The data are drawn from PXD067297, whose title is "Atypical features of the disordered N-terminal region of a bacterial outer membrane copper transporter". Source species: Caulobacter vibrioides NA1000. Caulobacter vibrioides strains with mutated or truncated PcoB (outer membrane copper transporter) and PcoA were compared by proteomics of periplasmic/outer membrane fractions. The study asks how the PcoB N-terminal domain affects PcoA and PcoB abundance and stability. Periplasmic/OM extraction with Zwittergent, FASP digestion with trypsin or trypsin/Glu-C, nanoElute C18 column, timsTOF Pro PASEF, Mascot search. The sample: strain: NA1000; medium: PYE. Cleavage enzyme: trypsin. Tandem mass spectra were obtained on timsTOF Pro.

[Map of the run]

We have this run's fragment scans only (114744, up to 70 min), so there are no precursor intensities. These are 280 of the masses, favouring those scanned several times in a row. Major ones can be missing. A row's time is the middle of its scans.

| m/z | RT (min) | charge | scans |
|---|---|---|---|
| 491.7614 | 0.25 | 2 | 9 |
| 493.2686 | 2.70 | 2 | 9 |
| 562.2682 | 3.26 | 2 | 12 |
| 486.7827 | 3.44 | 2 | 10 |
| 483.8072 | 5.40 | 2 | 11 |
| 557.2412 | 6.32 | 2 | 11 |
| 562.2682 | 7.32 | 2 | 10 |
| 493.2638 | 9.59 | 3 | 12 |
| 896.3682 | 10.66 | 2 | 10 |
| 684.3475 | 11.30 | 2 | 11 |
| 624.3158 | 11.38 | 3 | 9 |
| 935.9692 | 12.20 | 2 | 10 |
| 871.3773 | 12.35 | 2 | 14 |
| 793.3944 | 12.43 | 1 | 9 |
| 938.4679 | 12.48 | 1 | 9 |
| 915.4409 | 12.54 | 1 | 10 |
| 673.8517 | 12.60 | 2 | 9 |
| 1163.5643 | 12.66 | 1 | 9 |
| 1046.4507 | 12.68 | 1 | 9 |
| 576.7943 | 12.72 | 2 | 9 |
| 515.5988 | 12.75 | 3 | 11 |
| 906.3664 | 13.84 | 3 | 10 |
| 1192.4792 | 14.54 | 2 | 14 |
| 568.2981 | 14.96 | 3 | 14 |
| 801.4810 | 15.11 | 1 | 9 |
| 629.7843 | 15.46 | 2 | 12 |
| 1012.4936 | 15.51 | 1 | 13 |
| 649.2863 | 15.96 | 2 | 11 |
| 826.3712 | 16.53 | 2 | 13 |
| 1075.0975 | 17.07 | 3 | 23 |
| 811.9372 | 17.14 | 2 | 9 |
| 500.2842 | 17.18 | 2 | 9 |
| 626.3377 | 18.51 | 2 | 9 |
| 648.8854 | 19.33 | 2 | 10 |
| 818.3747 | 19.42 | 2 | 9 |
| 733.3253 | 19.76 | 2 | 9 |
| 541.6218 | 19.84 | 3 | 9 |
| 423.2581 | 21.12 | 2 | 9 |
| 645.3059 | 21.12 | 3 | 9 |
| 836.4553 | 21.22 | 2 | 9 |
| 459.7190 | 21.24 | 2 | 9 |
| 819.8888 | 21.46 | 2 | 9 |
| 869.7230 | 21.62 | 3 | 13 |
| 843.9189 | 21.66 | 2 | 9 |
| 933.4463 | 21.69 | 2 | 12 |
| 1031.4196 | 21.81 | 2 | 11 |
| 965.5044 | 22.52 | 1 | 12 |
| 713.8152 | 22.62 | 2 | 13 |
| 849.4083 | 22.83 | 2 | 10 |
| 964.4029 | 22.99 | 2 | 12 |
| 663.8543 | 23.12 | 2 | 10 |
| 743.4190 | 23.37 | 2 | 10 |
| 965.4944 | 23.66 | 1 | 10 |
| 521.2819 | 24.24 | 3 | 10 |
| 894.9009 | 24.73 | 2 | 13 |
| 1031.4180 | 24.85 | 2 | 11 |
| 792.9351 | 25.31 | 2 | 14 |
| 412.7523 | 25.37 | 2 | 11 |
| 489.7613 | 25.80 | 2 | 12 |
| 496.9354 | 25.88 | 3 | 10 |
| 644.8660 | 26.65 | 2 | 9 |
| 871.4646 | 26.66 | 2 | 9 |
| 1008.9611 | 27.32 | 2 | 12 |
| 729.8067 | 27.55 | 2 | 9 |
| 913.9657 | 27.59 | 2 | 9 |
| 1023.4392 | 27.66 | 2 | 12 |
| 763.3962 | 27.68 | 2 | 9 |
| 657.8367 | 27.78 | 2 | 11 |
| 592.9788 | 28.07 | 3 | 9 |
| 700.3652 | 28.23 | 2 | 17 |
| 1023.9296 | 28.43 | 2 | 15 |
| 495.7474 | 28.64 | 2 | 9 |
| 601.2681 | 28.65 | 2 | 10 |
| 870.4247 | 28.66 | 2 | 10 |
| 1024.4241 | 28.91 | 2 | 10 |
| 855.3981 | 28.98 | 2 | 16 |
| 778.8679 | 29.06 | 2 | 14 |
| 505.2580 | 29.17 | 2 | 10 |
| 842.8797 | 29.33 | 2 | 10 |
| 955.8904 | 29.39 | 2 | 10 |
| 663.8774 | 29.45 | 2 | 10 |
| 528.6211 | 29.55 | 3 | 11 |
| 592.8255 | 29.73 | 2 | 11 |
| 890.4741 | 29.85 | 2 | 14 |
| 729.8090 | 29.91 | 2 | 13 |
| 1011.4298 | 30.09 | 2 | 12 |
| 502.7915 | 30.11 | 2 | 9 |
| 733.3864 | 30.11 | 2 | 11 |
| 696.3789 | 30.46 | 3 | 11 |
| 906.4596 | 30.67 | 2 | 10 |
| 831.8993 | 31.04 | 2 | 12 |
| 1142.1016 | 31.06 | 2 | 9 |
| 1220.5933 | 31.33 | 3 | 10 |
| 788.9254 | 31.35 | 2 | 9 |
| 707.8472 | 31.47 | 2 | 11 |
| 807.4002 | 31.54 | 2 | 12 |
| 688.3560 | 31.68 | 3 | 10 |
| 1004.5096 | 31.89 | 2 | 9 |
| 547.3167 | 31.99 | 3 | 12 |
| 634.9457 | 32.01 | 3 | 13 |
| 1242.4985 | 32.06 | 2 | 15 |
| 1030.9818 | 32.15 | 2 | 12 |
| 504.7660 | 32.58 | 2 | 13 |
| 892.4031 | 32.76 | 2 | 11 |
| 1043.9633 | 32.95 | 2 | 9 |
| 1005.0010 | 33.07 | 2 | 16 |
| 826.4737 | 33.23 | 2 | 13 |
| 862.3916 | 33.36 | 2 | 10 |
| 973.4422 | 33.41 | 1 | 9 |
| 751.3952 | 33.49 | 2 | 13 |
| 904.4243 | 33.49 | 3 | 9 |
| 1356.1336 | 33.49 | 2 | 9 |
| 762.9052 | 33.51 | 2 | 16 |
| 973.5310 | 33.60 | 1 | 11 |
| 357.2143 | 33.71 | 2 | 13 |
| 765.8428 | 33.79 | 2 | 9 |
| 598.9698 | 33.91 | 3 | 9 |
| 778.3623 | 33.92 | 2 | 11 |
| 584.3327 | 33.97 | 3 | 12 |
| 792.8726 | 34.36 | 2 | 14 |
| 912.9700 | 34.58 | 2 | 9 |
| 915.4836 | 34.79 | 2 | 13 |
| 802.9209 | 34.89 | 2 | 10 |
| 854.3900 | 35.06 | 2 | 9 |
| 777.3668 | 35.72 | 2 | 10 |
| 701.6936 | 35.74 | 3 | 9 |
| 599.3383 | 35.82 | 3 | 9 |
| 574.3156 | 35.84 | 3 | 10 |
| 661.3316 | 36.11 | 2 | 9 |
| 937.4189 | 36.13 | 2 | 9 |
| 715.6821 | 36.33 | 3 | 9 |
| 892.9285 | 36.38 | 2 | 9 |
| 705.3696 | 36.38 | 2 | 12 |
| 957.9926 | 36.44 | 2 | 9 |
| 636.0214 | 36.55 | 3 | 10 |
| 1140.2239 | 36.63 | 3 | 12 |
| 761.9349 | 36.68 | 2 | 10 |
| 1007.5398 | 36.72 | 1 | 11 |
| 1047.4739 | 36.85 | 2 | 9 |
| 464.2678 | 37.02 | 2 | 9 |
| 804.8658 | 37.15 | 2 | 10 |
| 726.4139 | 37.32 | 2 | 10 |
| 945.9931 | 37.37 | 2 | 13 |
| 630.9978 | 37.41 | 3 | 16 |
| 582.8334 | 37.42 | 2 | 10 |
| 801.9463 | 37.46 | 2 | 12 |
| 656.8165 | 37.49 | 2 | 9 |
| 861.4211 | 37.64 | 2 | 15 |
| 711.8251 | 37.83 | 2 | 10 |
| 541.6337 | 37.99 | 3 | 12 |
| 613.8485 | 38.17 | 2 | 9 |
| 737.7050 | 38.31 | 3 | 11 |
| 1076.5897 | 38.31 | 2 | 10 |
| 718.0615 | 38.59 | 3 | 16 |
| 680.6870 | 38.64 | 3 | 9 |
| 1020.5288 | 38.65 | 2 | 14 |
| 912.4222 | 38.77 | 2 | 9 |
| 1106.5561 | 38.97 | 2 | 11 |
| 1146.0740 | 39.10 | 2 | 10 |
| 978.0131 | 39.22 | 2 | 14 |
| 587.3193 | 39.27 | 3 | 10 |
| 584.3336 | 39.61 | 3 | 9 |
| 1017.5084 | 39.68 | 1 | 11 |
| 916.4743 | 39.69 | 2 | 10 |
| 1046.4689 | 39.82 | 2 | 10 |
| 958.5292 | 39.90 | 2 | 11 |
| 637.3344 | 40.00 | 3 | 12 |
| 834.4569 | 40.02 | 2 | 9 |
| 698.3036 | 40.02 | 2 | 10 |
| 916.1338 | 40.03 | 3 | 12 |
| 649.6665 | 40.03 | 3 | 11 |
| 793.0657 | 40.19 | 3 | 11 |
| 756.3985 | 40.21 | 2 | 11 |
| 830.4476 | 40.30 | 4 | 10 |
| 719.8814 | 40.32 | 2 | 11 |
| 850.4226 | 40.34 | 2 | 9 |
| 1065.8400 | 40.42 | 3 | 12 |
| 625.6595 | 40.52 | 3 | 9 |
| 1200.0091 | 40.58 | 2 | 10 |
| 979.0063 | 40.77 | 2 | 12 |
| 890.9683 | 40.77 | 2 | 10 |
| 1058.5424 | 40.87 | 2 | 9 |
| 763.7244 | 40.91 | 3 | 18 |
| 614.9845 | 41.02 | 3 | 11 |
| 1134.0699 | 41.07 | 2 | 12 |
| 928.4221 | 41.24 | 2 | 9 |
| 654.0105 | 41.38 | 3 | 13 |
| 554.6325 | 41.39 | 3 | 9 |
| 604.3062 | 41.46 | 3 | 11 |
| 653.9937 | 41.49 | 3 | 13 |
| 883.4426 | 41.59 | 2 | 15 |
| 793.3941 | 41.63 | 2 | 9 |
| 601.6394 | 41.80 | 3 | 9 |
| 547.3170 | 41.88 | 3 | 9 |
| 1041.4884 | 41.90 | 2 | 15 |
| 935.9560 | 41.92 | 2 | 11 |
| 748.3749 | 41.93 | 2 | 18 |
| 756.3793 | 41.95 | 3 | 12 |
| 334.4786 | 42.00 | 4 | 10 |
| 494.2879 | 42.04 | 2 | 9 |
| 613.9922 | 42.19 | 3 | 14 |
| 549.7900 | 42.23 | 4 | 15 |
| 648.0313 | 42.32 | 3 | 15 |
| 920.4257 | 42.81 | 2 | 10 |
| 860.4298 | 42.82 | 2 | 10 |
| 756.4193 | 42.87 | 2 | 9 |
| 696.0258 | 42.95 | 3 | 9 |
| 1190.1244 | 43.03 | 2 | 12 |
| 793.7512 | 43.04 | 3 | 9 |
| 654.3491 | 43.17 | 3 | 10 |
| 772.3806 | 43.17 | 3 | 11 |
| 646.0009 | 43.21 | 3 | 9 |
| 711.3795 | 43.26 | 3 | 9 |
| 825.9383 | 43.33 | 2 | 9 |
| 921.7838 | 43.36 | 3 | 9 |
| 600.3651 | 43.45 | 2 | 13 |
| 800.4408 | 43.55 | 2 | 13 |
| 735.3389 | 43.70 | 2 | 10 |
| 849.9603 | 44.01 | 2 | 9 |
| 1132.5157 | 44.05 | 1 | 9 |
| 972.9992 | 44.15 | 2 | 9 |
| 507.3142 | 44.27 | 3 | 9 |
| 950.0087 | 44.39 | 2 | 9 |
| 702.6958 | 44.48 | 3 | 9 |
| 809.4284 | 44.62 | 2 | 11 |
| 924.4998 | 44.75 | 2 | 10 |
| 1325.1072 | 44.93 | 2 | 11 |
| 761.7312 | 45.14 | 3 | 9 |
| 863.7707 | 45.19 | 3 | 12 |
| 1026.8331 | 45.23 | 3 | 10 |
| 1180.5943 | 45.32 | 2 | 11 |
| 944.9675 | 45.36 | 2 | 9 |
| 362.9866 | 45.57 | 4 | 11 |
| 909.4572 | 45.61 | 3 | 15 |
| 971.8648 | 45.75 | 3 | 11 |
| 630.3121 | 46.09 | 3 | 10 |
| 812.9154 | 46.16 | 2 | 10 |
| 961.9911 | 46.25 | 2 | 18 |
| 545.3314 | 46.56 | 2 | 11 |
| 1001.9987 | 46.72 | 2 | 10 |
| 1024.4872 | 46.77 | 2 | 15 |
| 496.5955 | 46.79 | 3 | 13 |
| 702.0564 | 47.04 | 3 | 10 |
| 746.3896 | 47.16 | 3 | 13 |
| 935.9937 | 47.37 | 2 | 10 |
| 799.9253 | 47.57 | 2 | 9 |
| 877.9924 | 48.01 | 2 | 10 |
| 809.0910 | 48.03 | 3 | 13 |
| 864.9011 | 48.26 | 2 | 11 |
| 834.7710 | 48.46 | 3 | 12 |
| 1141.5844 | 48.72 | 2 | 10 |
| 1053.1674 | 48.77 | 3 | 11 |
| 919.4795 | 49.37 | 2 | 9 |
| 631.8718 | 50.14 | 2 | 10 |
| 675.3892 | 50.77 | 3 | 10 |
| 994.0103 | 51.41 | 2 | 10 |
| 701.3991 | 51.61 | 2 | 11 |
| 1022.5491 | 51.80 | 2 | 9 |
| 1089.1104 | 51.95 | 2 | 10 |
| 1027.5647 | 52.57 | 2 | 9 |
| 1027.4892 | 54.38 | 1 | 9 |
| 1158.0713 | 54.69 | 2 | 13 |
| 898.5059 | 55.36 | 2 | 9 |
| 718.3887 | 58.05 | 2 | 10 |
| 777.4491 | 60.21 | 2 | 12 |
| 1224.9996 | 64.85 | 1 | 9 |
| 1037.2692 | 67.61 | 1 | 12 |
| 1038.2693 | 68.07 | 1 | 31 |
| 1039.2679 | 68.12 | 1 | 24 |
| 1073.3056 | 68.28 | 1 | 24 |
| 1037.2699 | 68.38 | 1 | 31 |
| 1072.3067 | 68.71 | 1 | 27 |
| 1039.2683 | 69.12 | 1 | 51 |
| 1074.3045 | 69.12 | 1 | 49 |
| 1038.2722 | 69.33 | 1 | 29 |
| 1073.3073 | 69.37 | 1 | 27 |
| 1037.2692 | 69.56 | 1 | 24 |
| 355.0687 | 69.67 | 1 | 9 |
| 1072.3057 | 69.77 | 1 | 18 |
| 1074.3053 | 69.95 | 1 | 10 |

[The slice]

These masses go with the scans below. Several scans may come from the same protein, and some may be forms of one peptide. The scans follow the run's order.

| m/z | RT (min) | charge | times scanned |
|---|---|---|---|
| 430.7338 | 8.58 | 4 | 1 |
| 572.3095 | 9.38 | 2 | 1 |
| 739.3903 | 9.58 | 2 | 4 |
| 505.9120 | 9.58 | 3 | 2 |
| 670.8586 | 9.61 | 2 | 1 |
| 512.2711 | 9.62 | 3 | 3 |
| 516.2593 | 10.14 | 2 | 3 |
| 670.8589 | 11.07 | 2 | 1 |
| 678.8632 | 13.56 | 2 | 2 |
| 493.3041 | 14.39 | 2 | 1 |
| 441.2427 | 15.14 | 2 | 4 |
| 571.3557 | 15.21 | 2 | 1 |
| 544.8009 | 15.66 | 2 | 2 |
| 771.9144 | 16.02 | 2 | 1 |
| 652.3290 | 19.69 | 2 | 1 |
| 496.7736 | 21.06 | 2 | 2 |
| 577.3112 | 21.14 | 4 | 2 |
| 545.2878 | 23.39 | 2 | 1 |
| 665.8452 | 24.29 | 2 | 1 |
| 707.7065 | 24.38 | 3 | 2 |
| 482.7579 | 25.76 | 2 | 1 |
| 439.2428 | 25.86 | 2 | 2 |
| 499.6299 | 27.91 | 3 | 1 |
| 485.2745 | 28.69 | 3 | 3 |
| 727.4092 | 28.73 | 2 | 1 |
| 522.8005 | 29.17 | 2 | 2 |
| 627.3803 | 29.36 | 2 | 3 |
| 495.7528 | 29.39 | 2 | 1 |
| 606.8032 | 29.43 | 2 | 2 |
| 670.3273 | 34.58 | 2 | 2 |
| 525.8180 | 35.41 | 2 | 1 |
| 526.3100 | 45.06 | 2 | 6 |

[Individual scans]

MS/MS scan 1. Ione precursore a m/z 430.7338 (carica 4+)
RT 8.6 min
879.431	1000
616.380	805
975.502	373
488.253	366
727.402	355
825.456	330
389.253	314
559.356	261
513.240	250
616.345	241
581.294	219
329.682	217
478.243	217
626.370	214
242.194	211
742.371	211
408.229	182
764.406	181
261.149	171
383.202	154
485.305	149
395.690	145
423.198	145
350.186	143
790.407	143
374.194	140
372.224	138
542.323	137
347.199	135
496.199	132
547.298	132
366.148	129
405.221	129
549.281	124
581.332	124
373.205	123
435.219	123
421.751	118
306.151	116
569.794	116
Possible identities:
* HTKPTQADPQGGIKNK (0.90)
Peaks accounted for:
mz,ion
350.186,b3-NH3
372.224,y3-NH3
374.194,b7-NH3²⁺
389.253,y3
485.305,y4-NH3
542.323,y5-NH3
547.298,b5-H2O
559.356,y5
569.794,y11-NH3²⁺
581.294,b11²⁺
616.380,y6
727.402,y7-NH3
764.406,b7
879.431,b8

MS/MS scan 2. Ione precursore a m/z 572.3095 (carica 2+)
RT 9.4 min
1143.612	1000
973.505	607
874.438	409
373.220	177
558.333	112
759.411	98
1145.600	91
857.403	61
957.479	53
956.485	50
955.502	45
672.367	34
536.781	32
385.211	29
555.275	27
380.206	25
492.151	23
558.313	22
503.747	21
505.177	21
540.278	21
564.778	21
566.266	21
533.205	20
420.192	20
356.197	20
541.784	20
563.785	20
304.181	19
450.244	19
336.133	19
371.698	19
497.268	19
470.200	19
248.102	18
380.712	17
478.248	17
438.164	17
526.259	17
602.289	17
Possible identities:
* AVVDSNGKPTR (0.99)
Peaks accounted for:
mz,ion
356.197,y3-NH3
371.698,y7-NH3²⁺
373.220,y3
380.206,y7²⁺
385.211,b4
478.248,y9-H2O²⁺
536.781,y10²⁺
558.333,y5
563.785,parent-NH3²⁺
672.367,y6
759.411,y7
857.403,y8-NH3
874.438,y8
955.502,y9-H2O
956.485,y9-NH3
973.505,y9
1143.612,parent

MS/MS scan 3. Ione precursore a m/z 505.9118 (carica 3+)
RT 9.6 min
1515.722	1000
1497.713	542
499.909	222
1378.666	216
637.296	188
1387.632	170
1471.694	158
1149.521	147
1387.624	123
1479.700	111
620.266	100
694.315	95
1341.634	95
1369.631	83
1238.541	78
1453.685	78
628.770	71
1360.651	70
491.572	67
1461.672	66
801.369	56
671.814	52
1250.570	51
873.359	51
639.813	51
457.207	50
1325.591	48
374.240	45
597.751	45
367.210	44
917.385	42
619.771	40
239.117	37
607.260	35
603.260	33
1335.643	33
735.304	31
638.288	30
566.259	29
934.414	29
Possible identities:
* HTKPTQADPQGGIK + a calcium ion in place of two protons (+37.947 Da) (site open) (0.90)
Peaks accounted for:
mz,ion
239.117,b2
367.210,b3
374.240,y4
499.909,parent-H2O³⁺
566.259,y11-H2O²⁺
619.771,b12-H2O²⁺
620.266,b12-NH3²⁺
628.770,b12²⁺
735.304,y7-NH3
917.385,b8
1149.521,y11
1238.541,b12-H2O
1360.651,y13-H2O
1369.631,b13
1378.666,y13
1515.722,parent

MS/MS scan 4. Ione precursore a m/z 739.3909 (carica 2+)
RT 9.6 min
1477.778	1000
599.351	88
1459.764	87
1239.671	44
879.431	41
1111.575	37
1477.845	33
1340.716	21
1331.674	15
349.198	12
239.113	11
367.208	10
Against scan 3, this peptide measures about 37.95 Da lighter. Recurring here: that scan's b2 and b3. Moved by the same mass: that scan's b8 to 879.431, b13 to 1331.674, y11 to 1111.575, y13 to 1340.716.
Possible identities:
* HTKPTQADPQGGIK (0.90)
Peaks accounted for:
mz,ion
239.113,b2
349.198,b3-H2O
367.208,b3
599.351,y6
879.431,b8
1111.575,y11
1239.671,y12
1331.674,b13
1340.716,y13
1477.778,parent

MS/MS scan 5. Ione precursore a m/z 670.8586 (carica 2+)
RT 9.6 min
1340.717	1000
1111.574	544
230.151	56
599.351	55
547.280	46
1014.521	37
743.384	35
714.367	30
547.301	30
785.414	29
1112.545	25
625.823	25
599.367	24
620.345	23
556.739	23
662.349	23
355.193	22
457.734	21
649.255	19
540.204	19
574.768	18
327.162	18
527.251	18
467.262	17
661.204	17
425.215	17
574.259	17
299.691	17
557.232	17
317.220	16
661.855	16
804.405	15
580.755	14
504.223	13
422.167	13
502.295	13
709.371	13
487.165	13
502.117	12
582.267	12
Relative to scan 4, this peptide measures about 137.06 Da lighter. Recurring here: that scan's y6 and y11. Moved by the same mass: that scan's b3 to 230.151 (b2 here).
Possible identities:
* TKPTQADPQGGIK (0.99)
Peaks accounted for:
mz,ion
230.151,b2
317.220,y3
502.295,y5
547.280,y11-H2O²⁺
599.351,y6
620.345,y12²⁺
661.855,parent-H2O²⁺
662.349,parent-NH3²⁺
714.367,y7
785.414,y8
1014.521,y10
1111.574,y11
1340.717,parent

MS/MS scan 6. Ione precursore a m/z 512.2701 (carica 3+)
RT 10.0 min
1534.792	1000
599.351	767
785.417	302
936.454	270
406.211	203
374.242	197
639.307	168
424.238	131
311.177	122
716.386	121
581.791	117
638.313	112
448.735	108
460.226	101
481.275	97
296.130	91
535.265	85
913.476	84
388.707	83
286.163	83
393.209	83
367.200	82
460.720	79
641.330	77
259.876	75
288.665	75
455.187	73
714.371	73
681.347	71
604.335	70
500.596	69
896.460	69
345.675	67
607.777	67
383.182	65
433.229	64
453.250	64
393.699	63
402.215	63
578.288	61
Compared with scan 4, the neutral mass is about 57.02 Da heavier. Recurring here: that scan's y6. Moved by the same mass: scan 4's b2 to 296.130, b3 to 424.238, b8 to 936.454.
Possible identities:
* H(+57.02)TKPTQADPQGGIK (0.50)
* HTK(+57.02)PTQADPQGGIK (0.15)
* (+57.02)-HTKPTQADPQGGIK (0.10)
Too few site-determining ions to place the modification firmly.
Peaks accounted for (top candidate):
mz,ion
296.130,b2
374.242,y4
393.209,y8²⁺
402.215,b7-H2O²⁺
424.238,b3
448.735,y9-NH3²⁺
453.250,PQGGI internal
460.226,b8-NH3²⁺
599.351,y6
638.313,b12²⁺
714.371,y7
785.417,y8
896.460,y9-NH3
913.476,y9
936.454,b8
1534.792,parent

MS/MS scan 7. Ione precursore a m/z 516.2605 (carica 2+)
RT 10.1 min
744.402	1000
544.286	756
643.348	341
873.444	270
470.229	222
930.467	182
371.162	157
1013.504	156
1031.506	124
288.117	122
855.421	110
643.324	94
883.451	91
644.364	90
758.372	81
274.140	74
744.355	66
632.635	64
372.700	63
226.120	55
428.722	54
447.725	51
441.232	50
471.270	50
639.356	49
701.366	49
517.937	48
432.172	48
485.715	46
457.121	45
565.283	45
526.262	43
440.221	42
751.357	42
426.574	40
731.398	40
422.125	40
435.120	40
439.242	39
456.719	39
Possible identities:
* TGETVNRPAS (0.99)
Peaks accounted for:
mz,ion
274.140,y3
288.117,b3
371.162,b4-H2O
372.700,y7²⁺
439.242,NRPA internal
470.229,b5-H2O
544.286,y5
643.348,y6
744.402,y7
758.372,b7
855.421,b8
873.444,y8
930.467,y9
1031.506,parent

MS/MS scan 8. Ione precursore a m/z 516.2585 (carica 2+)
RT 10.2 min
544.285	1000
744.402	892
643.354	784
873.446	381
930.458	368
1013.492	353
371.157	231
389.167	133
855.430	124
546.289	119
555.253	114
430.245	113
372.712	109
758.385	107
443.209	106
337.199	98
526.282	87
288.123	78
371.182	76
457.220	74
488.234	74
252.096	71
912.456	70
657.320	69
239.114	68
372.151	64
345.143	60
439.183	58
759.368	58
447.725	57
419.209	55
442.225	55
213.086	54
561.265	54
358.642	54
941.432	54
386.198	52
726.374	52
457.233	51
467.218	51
The same precursor as scan 7 and at about the same time. The peaks in common include that scan's b3, b7, b8, y5, y6, y7, y8 and y9.
Possible identities:
* TGETVNRPAS (0.99)
Peaks accounted for:
mz,ion
288.123,b3
371.157,b4-H2O
371.182,b7-NH3²⁺
389.167,b4
419.209,b8-H2O²⁺
430.245,y4
457.220,y9-NH3²⁺
488.234,b5
526.282,y5-H2O
544.285,y5
643.354,y6
744.402,y7
758.385,b7
855.430,b8
873.446,y8
912.456,y9-H2O
930.458,y9

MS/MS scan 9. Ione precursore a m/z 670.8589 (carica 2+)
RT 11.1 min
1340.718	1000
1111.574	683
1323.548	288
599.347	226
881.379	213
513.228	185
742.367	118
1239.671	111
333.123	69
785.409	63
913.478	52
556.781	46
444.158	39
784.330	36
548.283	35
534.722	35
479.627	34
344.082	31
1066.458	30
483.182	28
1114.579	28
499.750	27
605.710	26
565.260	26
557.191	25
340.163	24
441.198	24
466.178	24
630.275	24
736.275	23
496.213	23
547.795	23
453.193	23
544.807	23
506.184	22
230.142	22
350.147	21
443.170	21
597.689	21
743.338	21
The same precursor as scan 5. Recurring here: scan 5's y6, y8 and y11.
Possible identities:
* TKPTQADPQGGIK (0.65)
Peaks accounted for:
mz,ion
340.163,PQGG internal
513.228,PTQAD internal
599.347,y6
742.367,b7
785.409,y8
913.478,y9
1111.574,y11
1239.671,y12
1340.718,parent

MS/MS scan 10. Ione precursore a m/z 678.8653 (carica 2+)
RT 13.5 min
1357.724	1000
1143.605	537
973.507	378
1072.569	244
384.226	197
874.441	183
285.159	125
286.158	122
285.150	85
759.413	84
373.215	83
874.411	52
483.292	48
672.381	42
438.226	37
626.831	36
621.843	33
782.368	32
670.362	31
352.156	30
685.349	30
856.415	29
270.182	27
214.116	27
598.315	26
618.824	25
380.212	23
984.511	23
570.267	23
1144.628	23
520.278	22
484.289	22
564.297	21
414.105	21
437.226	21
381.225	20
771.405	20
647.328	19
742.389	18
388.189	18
Compared with scan 2, the neutral mass is about 213.11 Da heavier. The peaks in common include that scan's y3, y6, y7, y7²⁺, y8 and y9. Shifted by that mass: that scan's b4 to 598.315 (b6 here).
Possible identities:
* NVAVVDSNGKPTR (0.99)
Peaks accounted for:
mz,ion
214.116,b2
270.182,VAV internal
285.159,b3
373.215,y3
380.212,y7²⁺
384.226,b4
483.292,b5
484.289,y4-NH3
598.315,b6
621.843,y12²⁺
670.362,parent-NH3²⁺
672.381,y6
685.349,b7
742.389,y7-NH3
759.413,y7
782.368,b8-NH3
856.415,b9
874.441,y8
973.507,y9
984.511,b10
1072.569,y10
1143.605,y11

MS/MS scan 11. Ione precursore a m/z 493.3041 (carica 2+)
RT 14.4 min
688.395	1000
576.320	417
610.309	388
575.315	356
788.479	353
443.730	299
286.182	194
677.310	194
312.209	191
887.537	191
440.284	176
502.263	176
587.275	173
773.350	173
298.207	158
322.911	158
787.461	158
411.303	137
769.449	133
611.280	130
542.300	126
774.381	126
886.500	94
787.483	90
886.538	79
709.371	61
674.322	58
Possible identities:
* VVVLAGK(+57.02)DK (0.60)
* VVVLAGKDK(+57.02) (0.05)
Too few site-determining ions to place the modification firmly.
Peaks accounted for (top candidate):
mz,ion
298.207,b3
411.303,b4
575.315,y5
688.395,y6
769.449,y7-H2O
787.461,y7
886.538,y8

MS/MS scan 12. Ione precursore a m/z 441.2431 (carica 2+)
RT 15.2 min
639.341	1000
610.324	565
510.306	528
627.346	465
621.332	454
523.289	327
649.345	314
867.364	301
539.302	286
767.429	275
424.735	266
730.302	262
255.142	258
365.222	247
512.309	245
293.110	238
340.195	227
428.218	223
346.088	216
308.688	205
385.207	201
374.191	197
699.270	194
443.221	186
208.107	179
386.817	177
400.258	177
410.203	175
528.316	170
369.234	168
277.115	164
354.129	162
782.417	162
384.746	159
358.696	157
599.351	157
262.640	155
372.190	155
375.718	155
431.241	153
Possible identities:
* NKEAALHV (0.95)
Peaks accounted for:
mz,ion
255.142,y2
372.190,b3
374.191,b7-NH3²⁺
375.718,y7-NH3²⁺
385.207,EAAL internal
443.221,b4
510.306,y5
610.324,b6-NH3
621.332,y6-H2O
627.346,b6
639.341,y6
767.429,y7

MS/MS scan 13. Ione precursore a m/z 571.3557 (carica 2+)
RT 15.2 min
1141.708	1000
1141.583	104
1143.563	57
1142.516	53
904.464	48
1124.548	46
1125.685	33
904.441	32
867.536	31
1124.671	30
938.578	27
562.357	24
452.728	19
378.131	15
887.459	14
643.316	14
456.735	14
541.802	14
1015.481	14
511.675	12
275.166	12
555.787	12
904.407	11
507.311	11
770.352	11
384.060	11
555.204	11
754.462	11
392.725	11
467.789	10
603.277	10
Possible identities:
* KGDRVVVLAGK (0.90)
Peaks accounted for:
mz,ion
275.166,y3
507.311,y10²⁺
562.357,parent-H2O²⁺
754.462,b7
867.536,b8
938.578,b9
1141.708,parent

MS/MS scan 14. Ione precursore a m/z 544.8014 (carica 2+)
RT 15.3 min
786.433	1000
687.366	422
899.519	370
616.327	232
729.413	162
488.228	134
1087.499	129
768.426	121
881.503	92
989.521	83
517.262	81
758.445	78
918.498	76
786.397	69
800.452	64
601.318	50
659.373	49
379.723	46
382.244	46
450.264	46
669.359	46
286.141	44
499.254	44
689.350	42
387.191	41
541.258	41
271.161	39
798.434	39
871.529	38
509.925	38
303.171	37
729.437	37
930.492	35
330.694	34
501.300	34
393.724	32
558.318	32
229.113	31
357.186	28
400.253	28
Possible identities:
* VAKTTGEVING (0.99)
Peaks accounted for:
mz,ion
286.141,y3-NH3
303.171,y3
382.244,b4-H2O
393.724,b8²⁺
400.253,b4
450.264,b9²⁺
501.300,b5
558.318,b6
659.373,a7
669.359,b7-H2O
687.366,b7
689.350,y7
758.445,a8
768.426,b8-H2O
786.433,b8
871.529,a9
881.503,b9-H2O
899.519,b9
918.498,y9
989.521,y10

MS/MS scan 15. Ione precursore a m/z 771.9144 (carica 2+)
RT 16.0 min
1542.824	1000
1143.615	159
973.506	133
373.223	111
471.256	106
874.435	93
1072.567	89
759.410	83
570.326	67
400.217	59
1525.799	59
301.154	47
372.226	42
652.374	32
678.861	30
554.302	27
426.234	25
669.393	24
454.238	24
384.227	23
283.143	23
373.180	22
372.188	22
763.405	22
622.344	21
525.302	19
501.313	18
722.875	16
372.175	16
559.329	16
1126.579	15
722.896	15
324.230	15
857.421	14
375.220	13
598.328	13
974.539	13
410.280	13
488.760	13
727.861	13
Compared with scan 10, the neutral mass is about 186.10 Da heavier. Recurring here: that scan's y3, y7, y8, y9, y10 and y11. Moved by the same mass: scan 10's b2 to 400.217 (b4 here), b3 to 471.256 (b5 here), b4 to 570.326 (b6 here), b5 to 669.393 (b7 here).
Possible identities:
* VSNVAVVDSNGKPTR (0.99)
Peaks accounted for:
mz,ion
283.143,b3-H2O
301.154,b3
372.188,SNVA internal
372.226,a4
373.223,y3
384.227,NVAV internal
400.217,b4
471.256,b5
501.313,y4
570.326,b6
652.374,b7-NH3
669.393,b7
678.861,y13²⁺
759.410,y7
763.405,parent-NH3²⁺
857.421,y8-NH3
874.435,y8
973.506,y9
1072.567,y10
1126.579,y11-NH3
1143.615,y11
1542.824,parent

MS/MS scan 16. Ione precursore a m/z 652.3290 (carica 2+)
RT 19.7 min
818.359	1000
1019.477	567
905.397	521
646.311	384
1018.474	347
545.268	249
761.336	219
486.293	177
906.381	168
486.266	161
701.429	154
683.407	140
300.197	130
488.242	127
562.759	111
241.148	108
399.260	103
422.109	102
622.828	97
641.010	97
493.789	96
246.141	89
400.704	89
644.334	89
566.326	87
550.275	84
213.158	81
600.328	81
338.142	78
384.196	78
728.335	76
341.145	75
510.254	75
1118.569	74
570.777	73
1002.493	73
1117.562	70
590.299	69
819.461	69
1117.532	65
Possible identities:
* SVVISGDTGPSER (0.99)
Peaks accounted for:
mz,ion
213.158,VI internal
399.260,b4
486.293,b5
488.242,y4
545.268,y5
550.275,y11-H2O²⁺
646.311,y6
761.336,y7
818.359,y8
905.397,y9
1018.474,y10
1117.562,y11
1118.569,y11 M+1

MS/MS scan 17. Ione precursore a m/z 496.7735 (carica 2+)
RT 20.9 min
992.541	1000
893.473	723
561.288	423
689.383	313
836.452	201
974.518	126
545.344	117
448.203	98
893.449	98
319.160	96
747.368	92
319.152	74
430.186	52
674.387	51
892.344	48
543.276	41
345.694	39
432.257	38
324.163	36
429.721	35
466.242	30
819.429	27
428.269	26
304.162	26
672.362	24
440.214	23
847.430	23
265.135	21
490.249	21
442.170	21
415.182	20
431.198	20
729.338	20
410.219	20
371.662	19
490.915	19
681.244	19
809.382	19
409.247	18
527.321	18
Possible identities:
* VGFKIEGDK (0.99)
Peaks accounted for:
mz,ion
304.162,b3
319.160,y3
410.219,y7-NH3²⁺
415.182,IEGD internal
432.257,b4
448.203,y4
543.276,y5-H2O
545.344,b5
561.288,y5
672.362,y6-NH3
674.387,b6
689.383,y6
819.429,y7-NH3
836.452,y7
893.473,y8
992.541,parent

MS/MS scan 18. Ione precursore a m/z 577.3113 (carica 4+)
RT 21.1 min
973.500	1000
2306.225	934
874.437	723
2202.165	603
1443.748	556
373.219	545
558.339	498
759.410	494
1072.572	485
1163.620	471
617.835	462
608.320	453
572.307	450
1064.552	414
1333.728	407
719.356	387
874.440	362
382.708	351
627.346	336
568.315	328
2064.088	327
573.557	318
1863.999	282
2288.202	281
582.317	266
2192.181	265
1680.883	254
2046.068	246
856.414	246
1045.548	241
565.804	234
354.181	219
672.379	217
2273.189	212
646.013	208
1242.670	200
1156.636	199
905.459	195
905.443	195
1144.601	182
Compared with scan 15, the neutral mass is about 763.40 Da heavier. The peaks in common include that scan's y3, y7, y8, y9 and y10. Shifted by that mass: that scan's b3 to 1064.552 (b10 here), b4 to 1163.620 (b11 here), b6 to 1333.728 (b13 here).
Possible identities:
* NKEAALHVSNVAVVDSNGKPTR (0.99)
Peaks accounted for:
mz,ion
354.181,b3-H2O
373.219,y3
382.708,b7²⁺
558.339,y5
572.307,y11²⁺
582.317,b11²⁺
617.835,b12²⁺
627.346,b6
672.379,y6
759.410,y7
856.414,y8-H2O
874.437,y8
973.500,y9
1064.552,b10
1072.572,y10
1163.620,b11
1242.670,y12
1333.728,b13
1443.748,y14
1863.999,y18
2046.068,y20-H2O
2064.088,y20
2192.181,y21
2306.225,parent

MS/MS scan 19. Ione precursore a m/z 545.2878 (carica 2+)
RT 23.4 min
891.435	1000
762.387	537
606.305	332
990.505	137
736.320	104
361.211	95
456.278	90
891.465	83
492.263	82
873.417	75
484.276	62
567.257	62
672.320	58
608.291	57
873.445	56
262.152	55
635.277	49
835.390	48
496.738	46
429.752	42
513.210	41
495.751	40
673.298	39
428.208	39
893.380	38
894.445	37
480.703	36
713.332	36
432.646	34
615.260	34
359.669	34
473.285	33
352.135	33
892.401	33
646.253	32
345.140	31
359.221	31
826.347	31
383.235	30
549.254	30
Possible identities:
* VVEGVNMVSR (0.99)
Peaks accounted for:
mz,ion
262.152,y2
456.278,a5
484.276,b5
492.263,y4
495.751,y9²⁺
606.305,y5
762.387,y7
873.417,y8-H2O
891.435,y8
990.505,y9

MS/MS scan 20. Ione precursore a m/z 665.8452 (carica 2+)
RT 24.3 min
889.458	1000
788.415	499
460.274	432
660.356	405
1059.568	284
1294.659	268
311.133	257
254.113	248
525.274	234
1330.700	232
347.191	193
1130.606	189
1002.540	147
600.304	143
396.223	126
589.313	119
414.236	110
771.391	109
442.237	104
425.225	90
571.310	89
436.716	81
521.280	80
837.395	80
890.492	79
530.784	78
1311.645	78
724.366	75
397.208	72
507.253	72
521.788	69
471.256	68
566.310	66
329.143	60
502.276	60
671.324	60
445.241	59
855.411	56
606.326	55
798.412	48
Possible identities:
* EAAGLTQAELAEK (0.99)
Peaks accounted for:
mz,ion
254.113,b3-H2O
311.133,b4-H2O
329.143,b4
347.191,y3
414.236,a5
436.716,y8-NH3²⁺
442.237,b5
445.241,y8²⁺
460.274,y4
521.280,y10-H2O²⁺
525.274,b6-H2O
571.310,y5-H2O
589.313,y5
660.356,y6
671.324,b7
724.366,b8-H2O
771.391,y7-NH3
788.415,y7
889.458,y8
1002.540,y9
1059.568,y10
1130.606,y11

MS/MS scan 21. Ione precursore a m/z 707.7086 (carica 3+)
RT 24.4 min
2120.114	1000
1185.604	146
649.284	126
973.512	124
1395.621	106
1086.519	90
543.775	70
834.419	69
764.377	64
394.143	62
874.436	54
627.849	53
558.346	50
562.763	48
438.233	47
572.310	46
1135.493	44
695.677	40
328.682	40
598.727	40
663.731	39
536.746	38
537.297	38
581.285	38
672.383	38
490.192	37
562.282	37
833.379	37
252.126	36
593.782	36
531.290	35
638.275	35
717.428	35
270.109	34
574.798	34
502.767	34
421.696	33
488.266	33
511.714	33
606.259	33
Possible identities:
* EAALH(+57.02)VSNVAVVDSNGKPTR (0.25)
* (+57.02)-EAALHVSNVAVVDSNGKPTR (0.10)
Too few site-determining ions to place the modification firmly.
Peaks accounted for (top candidate):
mz,ion
558.346,y5
572.310,y11²⁺
574.798,b11²⁺
672.383,y6
874.436,y8
973.512,y9

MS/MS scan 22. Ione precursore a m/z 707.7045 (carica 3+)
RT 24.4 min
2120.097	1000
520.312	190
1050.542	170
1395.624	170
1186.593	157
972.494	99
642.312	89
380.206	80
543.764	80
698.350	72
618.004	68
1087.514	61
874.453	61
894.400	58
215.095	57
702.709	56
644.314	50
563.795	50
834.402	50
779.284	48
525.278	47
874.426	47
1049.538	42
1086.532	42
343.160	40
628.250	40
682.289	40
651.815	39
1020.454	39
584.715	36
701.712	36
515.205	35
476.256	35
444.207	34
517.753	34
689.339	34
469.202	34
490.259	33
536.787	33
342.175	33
Possible identities:
* EAALH(+57.02)VSNVAVVDSNGKPTR (0.25)
* (+57.02)-EAALHVSNVAVVDSNGKPTR (0.15)
Too few site-determining ions to place the modification firmly.
Peaks accounted for (top candidate):
mz,ion
380.206,y7²⁺
525.278,b10²⁺
536.787,y10²⁺
563.795,y11-NH3²⁺
701.712,parent-H2O³⁺
874.426,y8
1049.538,b10

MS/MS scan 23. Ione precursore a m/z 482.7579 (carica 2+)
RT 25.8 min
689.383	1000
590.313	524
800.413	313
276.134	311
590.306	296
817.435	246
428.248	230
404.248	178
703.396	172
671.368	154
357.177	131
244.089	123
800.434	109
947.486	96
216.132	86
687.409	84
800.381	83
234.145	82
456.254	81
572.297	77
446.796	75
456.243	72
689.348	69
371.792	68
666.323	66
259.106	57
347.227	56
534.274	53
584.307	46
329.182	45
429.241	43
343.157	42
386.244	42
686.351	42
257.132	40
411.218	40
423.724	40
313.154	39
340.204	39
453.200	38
Possible identities:
* FQVGEGLKS (0.99)
Peaks accounted for:
mz,ion
216.132,y2-H2O
234.145,y2
259.106,b2-NH3
276.134,b2
347.227,y3
357.177,GEGL internal
386.244,y4-H2O
404.248,y4
428.248,EGLK internal
572.297,y6-H2O
590.313,y6
671.368,y7-H2O
689.383,y7
800.413,y8-NH3
817.435,y8

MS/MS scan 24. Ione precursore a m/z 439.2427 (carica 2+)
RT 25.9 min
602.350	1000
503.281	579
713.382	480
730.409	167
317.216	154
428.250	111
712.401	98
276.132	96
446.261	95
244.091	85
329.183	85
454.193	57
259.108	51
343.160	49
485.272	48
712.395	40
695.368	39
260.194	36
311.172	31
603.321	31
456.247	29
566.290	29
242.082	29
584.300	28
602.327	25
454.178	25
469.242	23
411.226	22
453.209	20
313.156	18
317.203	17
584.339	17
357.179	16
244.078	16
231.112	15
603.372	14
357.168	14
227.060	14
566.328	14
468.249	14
Against scan 23, the neutral mass is about 87.03 Da lighter. Recurring here: that scan's b2. Shifted by that mass: scan 23's y3 to 260.194 (y2 here), y4 to 317.216 (y3 here), y6 to 503.281 (y5 here), y7 to 602.350 (y6 here), y8 to 730.409 (y7 here).
Possible identities:
* FQVGEGLK (0.99)
Peaks accounted for:
mz,ion
244.091,GEG internal
259.108,b2-NH3
260.194,y2
276.132,b2
317.216,y3
343.160,VGEG internal
428.250,y4-H2O
446.261,y4
485.272,y5-H2O
503.281,y5
584.339,y6-H2O
602.350,y6
712.401,y7-H2O
713.382,y7-NH3
730.409,y7

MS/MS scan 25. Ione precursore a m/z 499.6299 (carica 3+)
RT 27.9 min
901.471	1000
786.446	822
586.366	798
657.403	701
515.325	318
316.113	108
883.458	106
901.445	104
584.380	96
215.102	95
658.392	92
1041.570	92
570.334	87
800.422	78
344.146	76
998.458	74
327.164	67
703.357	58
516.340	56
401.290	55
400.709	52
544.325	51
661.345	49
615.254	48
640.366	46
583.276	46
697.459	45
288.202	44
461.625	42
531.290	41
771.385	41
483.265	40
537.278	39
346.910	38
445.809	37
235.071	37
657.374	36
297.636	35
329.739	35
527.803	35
Possible identities:
* DKGKQGSVLQVLPK (0.60)
Peaks accounted for:
mz,ion
400.709,b8²⁺
584.380,y5
697.459,y6
800.422,b8
1041.570,b10

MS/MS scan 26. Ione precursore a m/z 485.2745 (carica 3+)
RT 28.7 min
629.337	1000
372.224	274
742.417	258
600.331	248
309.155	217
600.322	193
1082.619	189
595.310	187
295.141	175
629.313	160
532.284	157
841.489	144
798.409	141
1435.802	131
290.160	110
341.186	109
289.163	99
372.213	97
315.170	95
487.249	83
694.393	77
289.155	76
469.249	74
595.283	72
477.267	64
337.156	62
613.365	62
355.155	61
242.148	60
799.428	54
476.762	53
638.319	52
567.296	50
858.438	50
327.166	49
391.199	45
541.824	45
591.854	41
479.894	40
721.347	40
Possible identities:
* QGSVLQVLPKDNR (0.99)
Peaks accounted for:
mz,ion
242.148,LQ internal
289.163,y2
315.170,y5²⁺
355.155,b4-NH3
476.762,y8-NH3²⁺
477.267,y8-NH3²⁺ M+1
532.284,y4
541.824,y9²⁺
595.310,b6-H2O
629.337,y5
694.393,b7-H2O
742.417,y6
841.489,y7
1082.619,y9

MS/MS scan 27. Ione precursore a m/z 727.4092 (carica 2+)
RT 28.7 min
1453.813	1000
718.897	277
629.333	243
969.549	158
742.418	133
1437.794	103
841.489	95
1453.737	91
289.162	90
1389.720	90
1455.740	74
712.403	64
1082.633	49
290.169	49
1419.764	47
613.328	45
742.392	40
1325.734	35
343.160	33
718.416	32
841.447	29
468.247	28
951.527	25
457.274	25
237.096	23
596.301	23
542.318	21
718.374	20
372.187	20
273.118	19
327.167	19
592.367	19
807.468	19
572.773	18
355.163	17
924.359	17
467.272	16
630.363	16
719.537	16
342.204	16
Same neutral mass as scan 26, in a different charge state and at about the same time. Recurring here: that scan's y2, y5, y6, y7 and y9.
Possible identities:
* QGSVLQVLPKDNR (0.99)
Peaks accounted for:
mz,ion
273.118,b3
289.162,y2
355.163,b4-NH3
372.187,b4
468.247,b5-NH3
596.301,b6-NH3
613.328,b6
629.333,y5
712.403,b7
718.416,parent-H2O²⁺
718.897,parent-NH3²⁺
742.418,y6
807.468,b8-H2O
841.489,y7
951.527,y8-H2O
969.549,y8
1082.633,y9
1325.734,y12
1453.813,parent

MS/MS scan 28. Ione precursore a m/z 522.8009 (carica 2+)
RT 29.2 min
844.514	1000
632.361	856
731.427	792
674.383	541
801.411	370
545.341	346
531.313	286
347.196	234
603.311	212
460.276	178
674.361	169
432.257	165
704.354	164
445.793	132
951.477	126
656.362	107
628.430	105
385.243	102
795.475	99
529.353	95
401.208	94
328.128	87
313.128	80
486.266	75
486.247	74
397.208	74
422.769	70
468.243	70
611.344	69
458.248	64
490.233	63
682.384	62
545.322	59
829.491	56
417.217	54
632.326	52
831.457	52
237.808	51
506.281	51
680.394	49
Possible identities:
* AELVTAIAEK (0.99)
Peaks accounted for:
mz,ion
347.196,y3
385.243,LVTA internal
460.276,y4
531.313,y5
632.361,y6
680.394,b7-H2O
731.427,y7
844.514,y8

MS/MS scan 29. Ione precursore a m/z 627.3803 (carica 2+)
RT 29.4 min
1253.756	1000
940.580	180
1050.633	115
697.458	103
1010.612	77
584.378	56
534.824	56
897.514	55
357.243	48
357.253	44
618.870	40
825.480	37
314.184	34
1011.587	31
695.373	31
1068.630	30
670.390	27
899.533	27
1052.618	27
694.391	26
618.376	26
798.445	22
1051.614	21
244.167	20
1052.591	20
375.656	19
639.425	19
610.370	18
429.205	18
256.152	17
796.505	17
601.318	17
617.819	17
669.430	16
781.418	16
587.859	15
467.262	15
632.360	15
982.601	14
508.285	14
Possible identities:
* GKQGSVLQVLPK (0.99)
Peaks accounted for:
mz,ion
244.167,y2
314.184,b3
357.253,y3
534.824,y10²⁺
584.378,y5
618.376,parent-H2O²⁺
618.870,parent-NH3²⁺
670.390,b7
697.458,y6
781.418,b8-NH3
798.445,b8
897.514,b9
940.580,y9
982.601,a10
1010.612,b10
1050.633,y10-H2O
1051.614,y10-NH3
1052.618,y10-NH3 M+1
1068.630,y10
1253.756,parent

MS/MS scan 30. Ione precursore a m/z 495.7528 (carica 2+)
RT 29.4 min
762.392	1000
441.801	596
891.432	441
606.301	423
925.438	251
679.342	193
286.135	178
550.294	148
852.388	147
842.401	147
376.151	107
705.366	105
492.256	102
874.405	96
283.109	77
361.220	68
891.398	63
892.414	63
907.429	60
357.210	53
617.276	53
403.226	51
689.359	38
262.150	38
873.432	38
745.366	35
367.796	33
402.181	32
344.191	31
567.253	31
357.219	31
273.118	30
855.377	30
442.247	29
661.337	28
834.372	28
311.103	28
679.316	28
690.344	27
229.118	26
Relative to scan 19, this peptide measures about 99.07 Da lighter. The peaks in common include scan 19's y2, y4, y5, y7 and y8.
Possible identities:
* VEGVNMVSR (0.99)
Peaks accounted for:
mz,ion
229.118,b2
262.150,y2
286.135,b3
344.191,y3-NH3
361.220,y3
402.181,GVNM internal
492.256,y4
606.301,y5
705.366,y6
745.366,y7-NH3
762.392,y7
873.432,y8-H2O
874.405,y8-NH3
891.432,y8

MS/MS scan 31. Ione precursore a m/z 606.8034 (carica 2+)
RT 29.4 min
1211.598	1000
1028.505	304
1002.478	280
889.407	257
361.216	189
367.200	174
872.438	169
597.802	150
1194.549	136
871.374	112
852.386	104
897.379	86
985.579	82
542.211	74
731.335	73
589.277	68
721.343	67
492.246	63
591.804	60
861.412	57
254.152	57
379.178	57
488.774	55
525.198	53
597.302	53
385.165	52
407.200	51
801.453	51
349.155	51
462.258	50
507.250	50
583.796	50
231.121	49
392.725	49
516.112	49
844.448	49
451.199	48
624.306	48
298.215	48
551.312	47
Possible identities:
* VVVEGVNMVSR with an aluminium ion in place of three protons (+23.958 Da) (unlocalised) (0.35)
Peaks accounted for:
mz,ion
298.215,b3
361.216,y3
589.277,y5-NH3
597.802,parent-H2O²⁺
721.343,b7
852.386,b8
897.379,y8-H2O

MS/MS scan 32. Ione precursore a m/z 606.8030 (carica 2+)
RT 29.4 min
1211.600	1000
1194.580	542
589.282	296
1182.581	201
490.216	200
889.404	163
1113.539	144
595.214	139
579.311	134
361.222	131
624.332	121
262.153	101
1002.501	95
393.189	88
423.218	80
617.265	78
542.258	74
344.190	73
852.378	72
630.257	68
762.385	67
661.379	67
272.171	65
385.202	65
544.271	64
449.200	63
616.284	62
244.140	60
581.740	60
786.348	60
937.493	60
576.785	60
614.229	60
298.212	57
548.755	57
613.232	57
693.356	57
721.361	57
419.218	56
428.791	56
Compared with scan 19, the neutral mass is about 123.03 Da heavier. Recurring here: that scan's y2 and y7. Shifted by that mass: scan 19's y9 to 1113.539 (y10 here).
Possible identities:
* VVVEGVNMVSR plus an aluminium ion in place of three protons (+23.958 Da), site not determined (0.90)
Peaks accounted for:
mz,ion
244.140,y2-H2O
262.153,y2
298.212,b3
344.190,y3-NH3
361.222,y3
449.200,y8-H2O²⁺
490.216,b5-H2O
548.755,y10-NH3²⁺
589.282,b6-H2O
762.385,y7
852.378,b8
1113.539,y10

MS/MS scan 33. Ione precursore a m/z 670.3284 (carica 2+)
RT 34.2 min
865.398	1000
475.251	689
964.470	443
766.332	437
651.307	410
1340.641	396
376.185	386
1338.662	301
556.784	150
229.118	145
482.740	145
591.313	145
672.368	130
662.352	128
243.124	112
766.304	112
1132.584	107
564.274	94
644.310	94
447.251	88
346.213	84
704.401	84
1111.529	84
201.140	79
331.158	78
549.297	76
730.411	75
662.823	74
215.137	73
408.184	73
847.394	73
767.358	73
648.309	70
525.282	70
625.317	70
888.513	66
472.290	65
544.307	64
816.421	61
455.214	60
Possible identities:
* DLFVVDSGSGSTR (0.99)
Peaks accounted for:
mz,ion
229.118,b2
346.213,FVV internal
376.185,b3
475.251,b4
482.740,y10²⁺
564.274,y6
651.307,y7
766.332,y8
847.394,y9-H2O
865.398,y9
964.470,y10
1111.529,y11

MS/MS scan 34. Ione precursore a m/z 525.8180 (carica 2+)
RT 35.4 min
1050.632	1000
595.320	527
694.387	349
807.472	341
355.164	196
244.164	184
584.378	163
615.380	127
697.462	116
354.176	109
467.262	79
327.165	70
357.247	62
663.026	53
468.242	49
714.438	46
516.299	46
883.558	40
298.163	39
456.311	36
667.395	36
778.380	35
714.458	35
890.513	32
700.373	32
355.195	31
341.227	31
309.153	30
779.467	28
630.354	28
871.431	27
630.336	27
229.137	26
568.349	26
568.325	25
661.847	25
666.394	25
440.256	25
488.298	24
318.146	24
Against scan 29, this peptide measures about 203.12 Da lighter. Shared peaks include that scan's y2, y3, y5 and y6. Shifted by that mass: that scan's b7 to 467.262 (b5 here), b8 to 595.320 (b6 here), b9 to 694.387 (b7 here), b10 to 807.472 (b8 here).
Possible identities:
* QGS(-18.01)VLQVLPK (0.55)
Peaks accounted for:
mz,ion
244.164,y2
354.176,b4
357.247,y3
456.311,y4
467.262,b5
584.378,y5
595.320,b6
666.394,a7
694.387,b7
697.462,y6
807.472,b8
1050.632,parent

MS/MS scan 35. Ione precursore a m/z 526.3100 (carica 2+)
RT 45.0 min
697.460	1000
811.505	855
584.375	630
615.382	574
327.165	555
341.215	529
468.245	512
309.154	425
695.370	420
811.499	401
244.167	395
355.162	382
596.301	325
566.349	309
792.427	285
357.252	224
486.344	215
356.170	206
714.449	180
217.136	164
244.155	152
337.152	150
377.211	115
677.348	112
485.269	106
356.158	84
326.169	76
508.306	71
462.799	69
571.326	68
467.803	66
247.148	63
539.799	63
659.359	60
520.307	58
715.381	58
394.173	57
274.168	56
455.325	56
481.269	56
Relative to scan 29, the neutral mass is about 202.14 Da lighter. The peaks in common include scan 29's y2, y3, y5 and y6. Moved by the same mass: that scan's b7 to 468.245 (b5 here), b8 to 596.301 (b6 here), b9 to 695.370 (b7 here).
Possible identities:
* (-17.03)-QGSVLQVLPK (0.99)
Peaks accounted for:
mz,ion
244.167,y2
327.165,a4
337.152,b4-H2O
355.162,b4
357.252,y3
468.245,b5
584.375,y5
596.301,b6
695.370,b7
697.460,y6

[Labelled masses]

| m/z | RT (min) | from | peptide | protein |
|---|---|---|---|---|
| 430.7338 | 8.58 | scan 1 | HTKPTQADPQGGIKNK | rplX |
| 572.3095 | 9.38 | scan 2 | AVVDSNGKPTR | rplX |
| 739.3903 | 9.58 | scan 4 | HTKPTQADPQGGIK | rplX |
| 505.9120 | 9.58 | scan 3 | HTKPTQADPQGGIK and a calcium ion in place of two protons (+37.947 Da), position not fixed by the fragments | rplX |
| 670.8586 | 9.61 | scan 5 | TKPTQADPQGGIK | rplX |
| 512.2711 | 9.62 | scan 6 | H(+57.02)TKPTQADPQGGIK (uncertain) | rplX, if the peptide is right |
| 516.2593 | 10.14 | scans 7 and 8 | TGETVNRPAS | hup |
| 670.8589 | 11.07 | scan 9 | TKPTQADPQGGIK (uncertain) | rplX, if the peptide is right |
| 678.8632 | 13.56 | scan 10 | NVAVVDSNGKPTR | rplX |
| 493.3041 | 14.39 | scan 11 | VVVLAGK(+57.02)DK (uncertain) | rplX, if the peptide is right |
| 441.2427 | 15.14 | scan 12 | NKEAALHV | rplX |
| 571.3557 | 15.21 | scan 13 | KGDRVVVLAGK | rplX |
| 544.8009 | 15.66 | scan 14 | VAKTTGEVING | rplX |
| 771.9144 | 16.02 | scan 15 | VSNVAVVDSNGKPTR | rplX |
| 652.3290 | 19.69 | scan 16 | SVVISGDTGPSER | Metal-dependent hydrolase (A0A0H3C616) |
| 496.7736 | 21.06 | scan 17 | VGFKIEGDK | rplX |
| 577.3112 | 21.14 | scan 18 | NKEAALHVSNVAVVDSNGKPTR | rplX |
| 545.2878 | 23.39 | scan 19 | VVEGVNMVSR | rplX |
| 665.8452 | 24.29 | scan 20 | EAAGLTQAELAEK | HipB-family transcriptional regulator (A0A0H3C9Z6) |
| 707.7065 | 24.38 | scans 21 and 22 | EAALH(+57.02)VSNVAVVDSNGKPTR (only a guess) | rplX, if the peptide is right |
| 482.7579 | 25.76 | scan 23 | FQVGEGLKS | hup |
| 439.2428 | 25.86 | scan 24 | FQVGEGLK | hup |
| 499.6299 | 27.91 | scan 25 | DKGKQGSVLQVLPK (uncertain) | rplX, if the peptide is right |
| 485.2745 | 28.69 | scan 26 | QGSVLQVLPKDNR | rplX |
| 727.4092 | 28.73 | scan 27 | QGSVLQVLPKDNR | rplX |
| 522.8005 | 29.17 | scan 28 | AELVTAIAEK | hup |
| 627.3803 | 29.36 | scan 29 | GKQGSVLQVLPK | rplX |
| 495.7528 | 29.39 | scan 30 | VEGVNMVSR | rplX |
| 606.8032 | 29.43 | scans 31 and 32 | VVVEGVNMVSR and an aluminium ion in place of three protons (+23.958 Da), position not fixed by the fragments | rplX |
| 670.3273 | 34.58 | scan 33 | DLFVVDSGSGSTR | Metal-dependent hydrolase (A0A0H3C616) |
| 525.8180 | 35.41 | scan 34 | QGS(-18.01)VLQVLPK (uncertain) | rplX, if the peptide is right |
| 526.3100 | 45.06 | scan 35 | (-17.03)-QGSVLQVLPK | rplX |

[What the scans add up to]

- Scans 1, 2, 3, 4, 5, 10, 12, 13, 14, 15, 17, 18, 19, 26, 27, 29, 30, 32 and 35: 17 peptides of Large ribosomal subunit protein uL24 (rplX, B8H4E5). These scans cover residues 7-17, 20-90 and 94-104 of its 104 residues. Scans 6, 9, 11, 21, 22, 25, 31 and 34 may belong here too.
- Scans 7, 8, 23, 24 and 28: 4 peptides of DNA-binding protein HU (hup, B8GX11). These scans cover residues 5-14, 66-75 and 80-88 of its 92 residues.
- Scans 16 and 33: 2 peptides of Metal-dependent hydrolase (CCNA_01234, A0A0H3C616). These scans cover residues 82-94 and 229-241 of its 363 residues.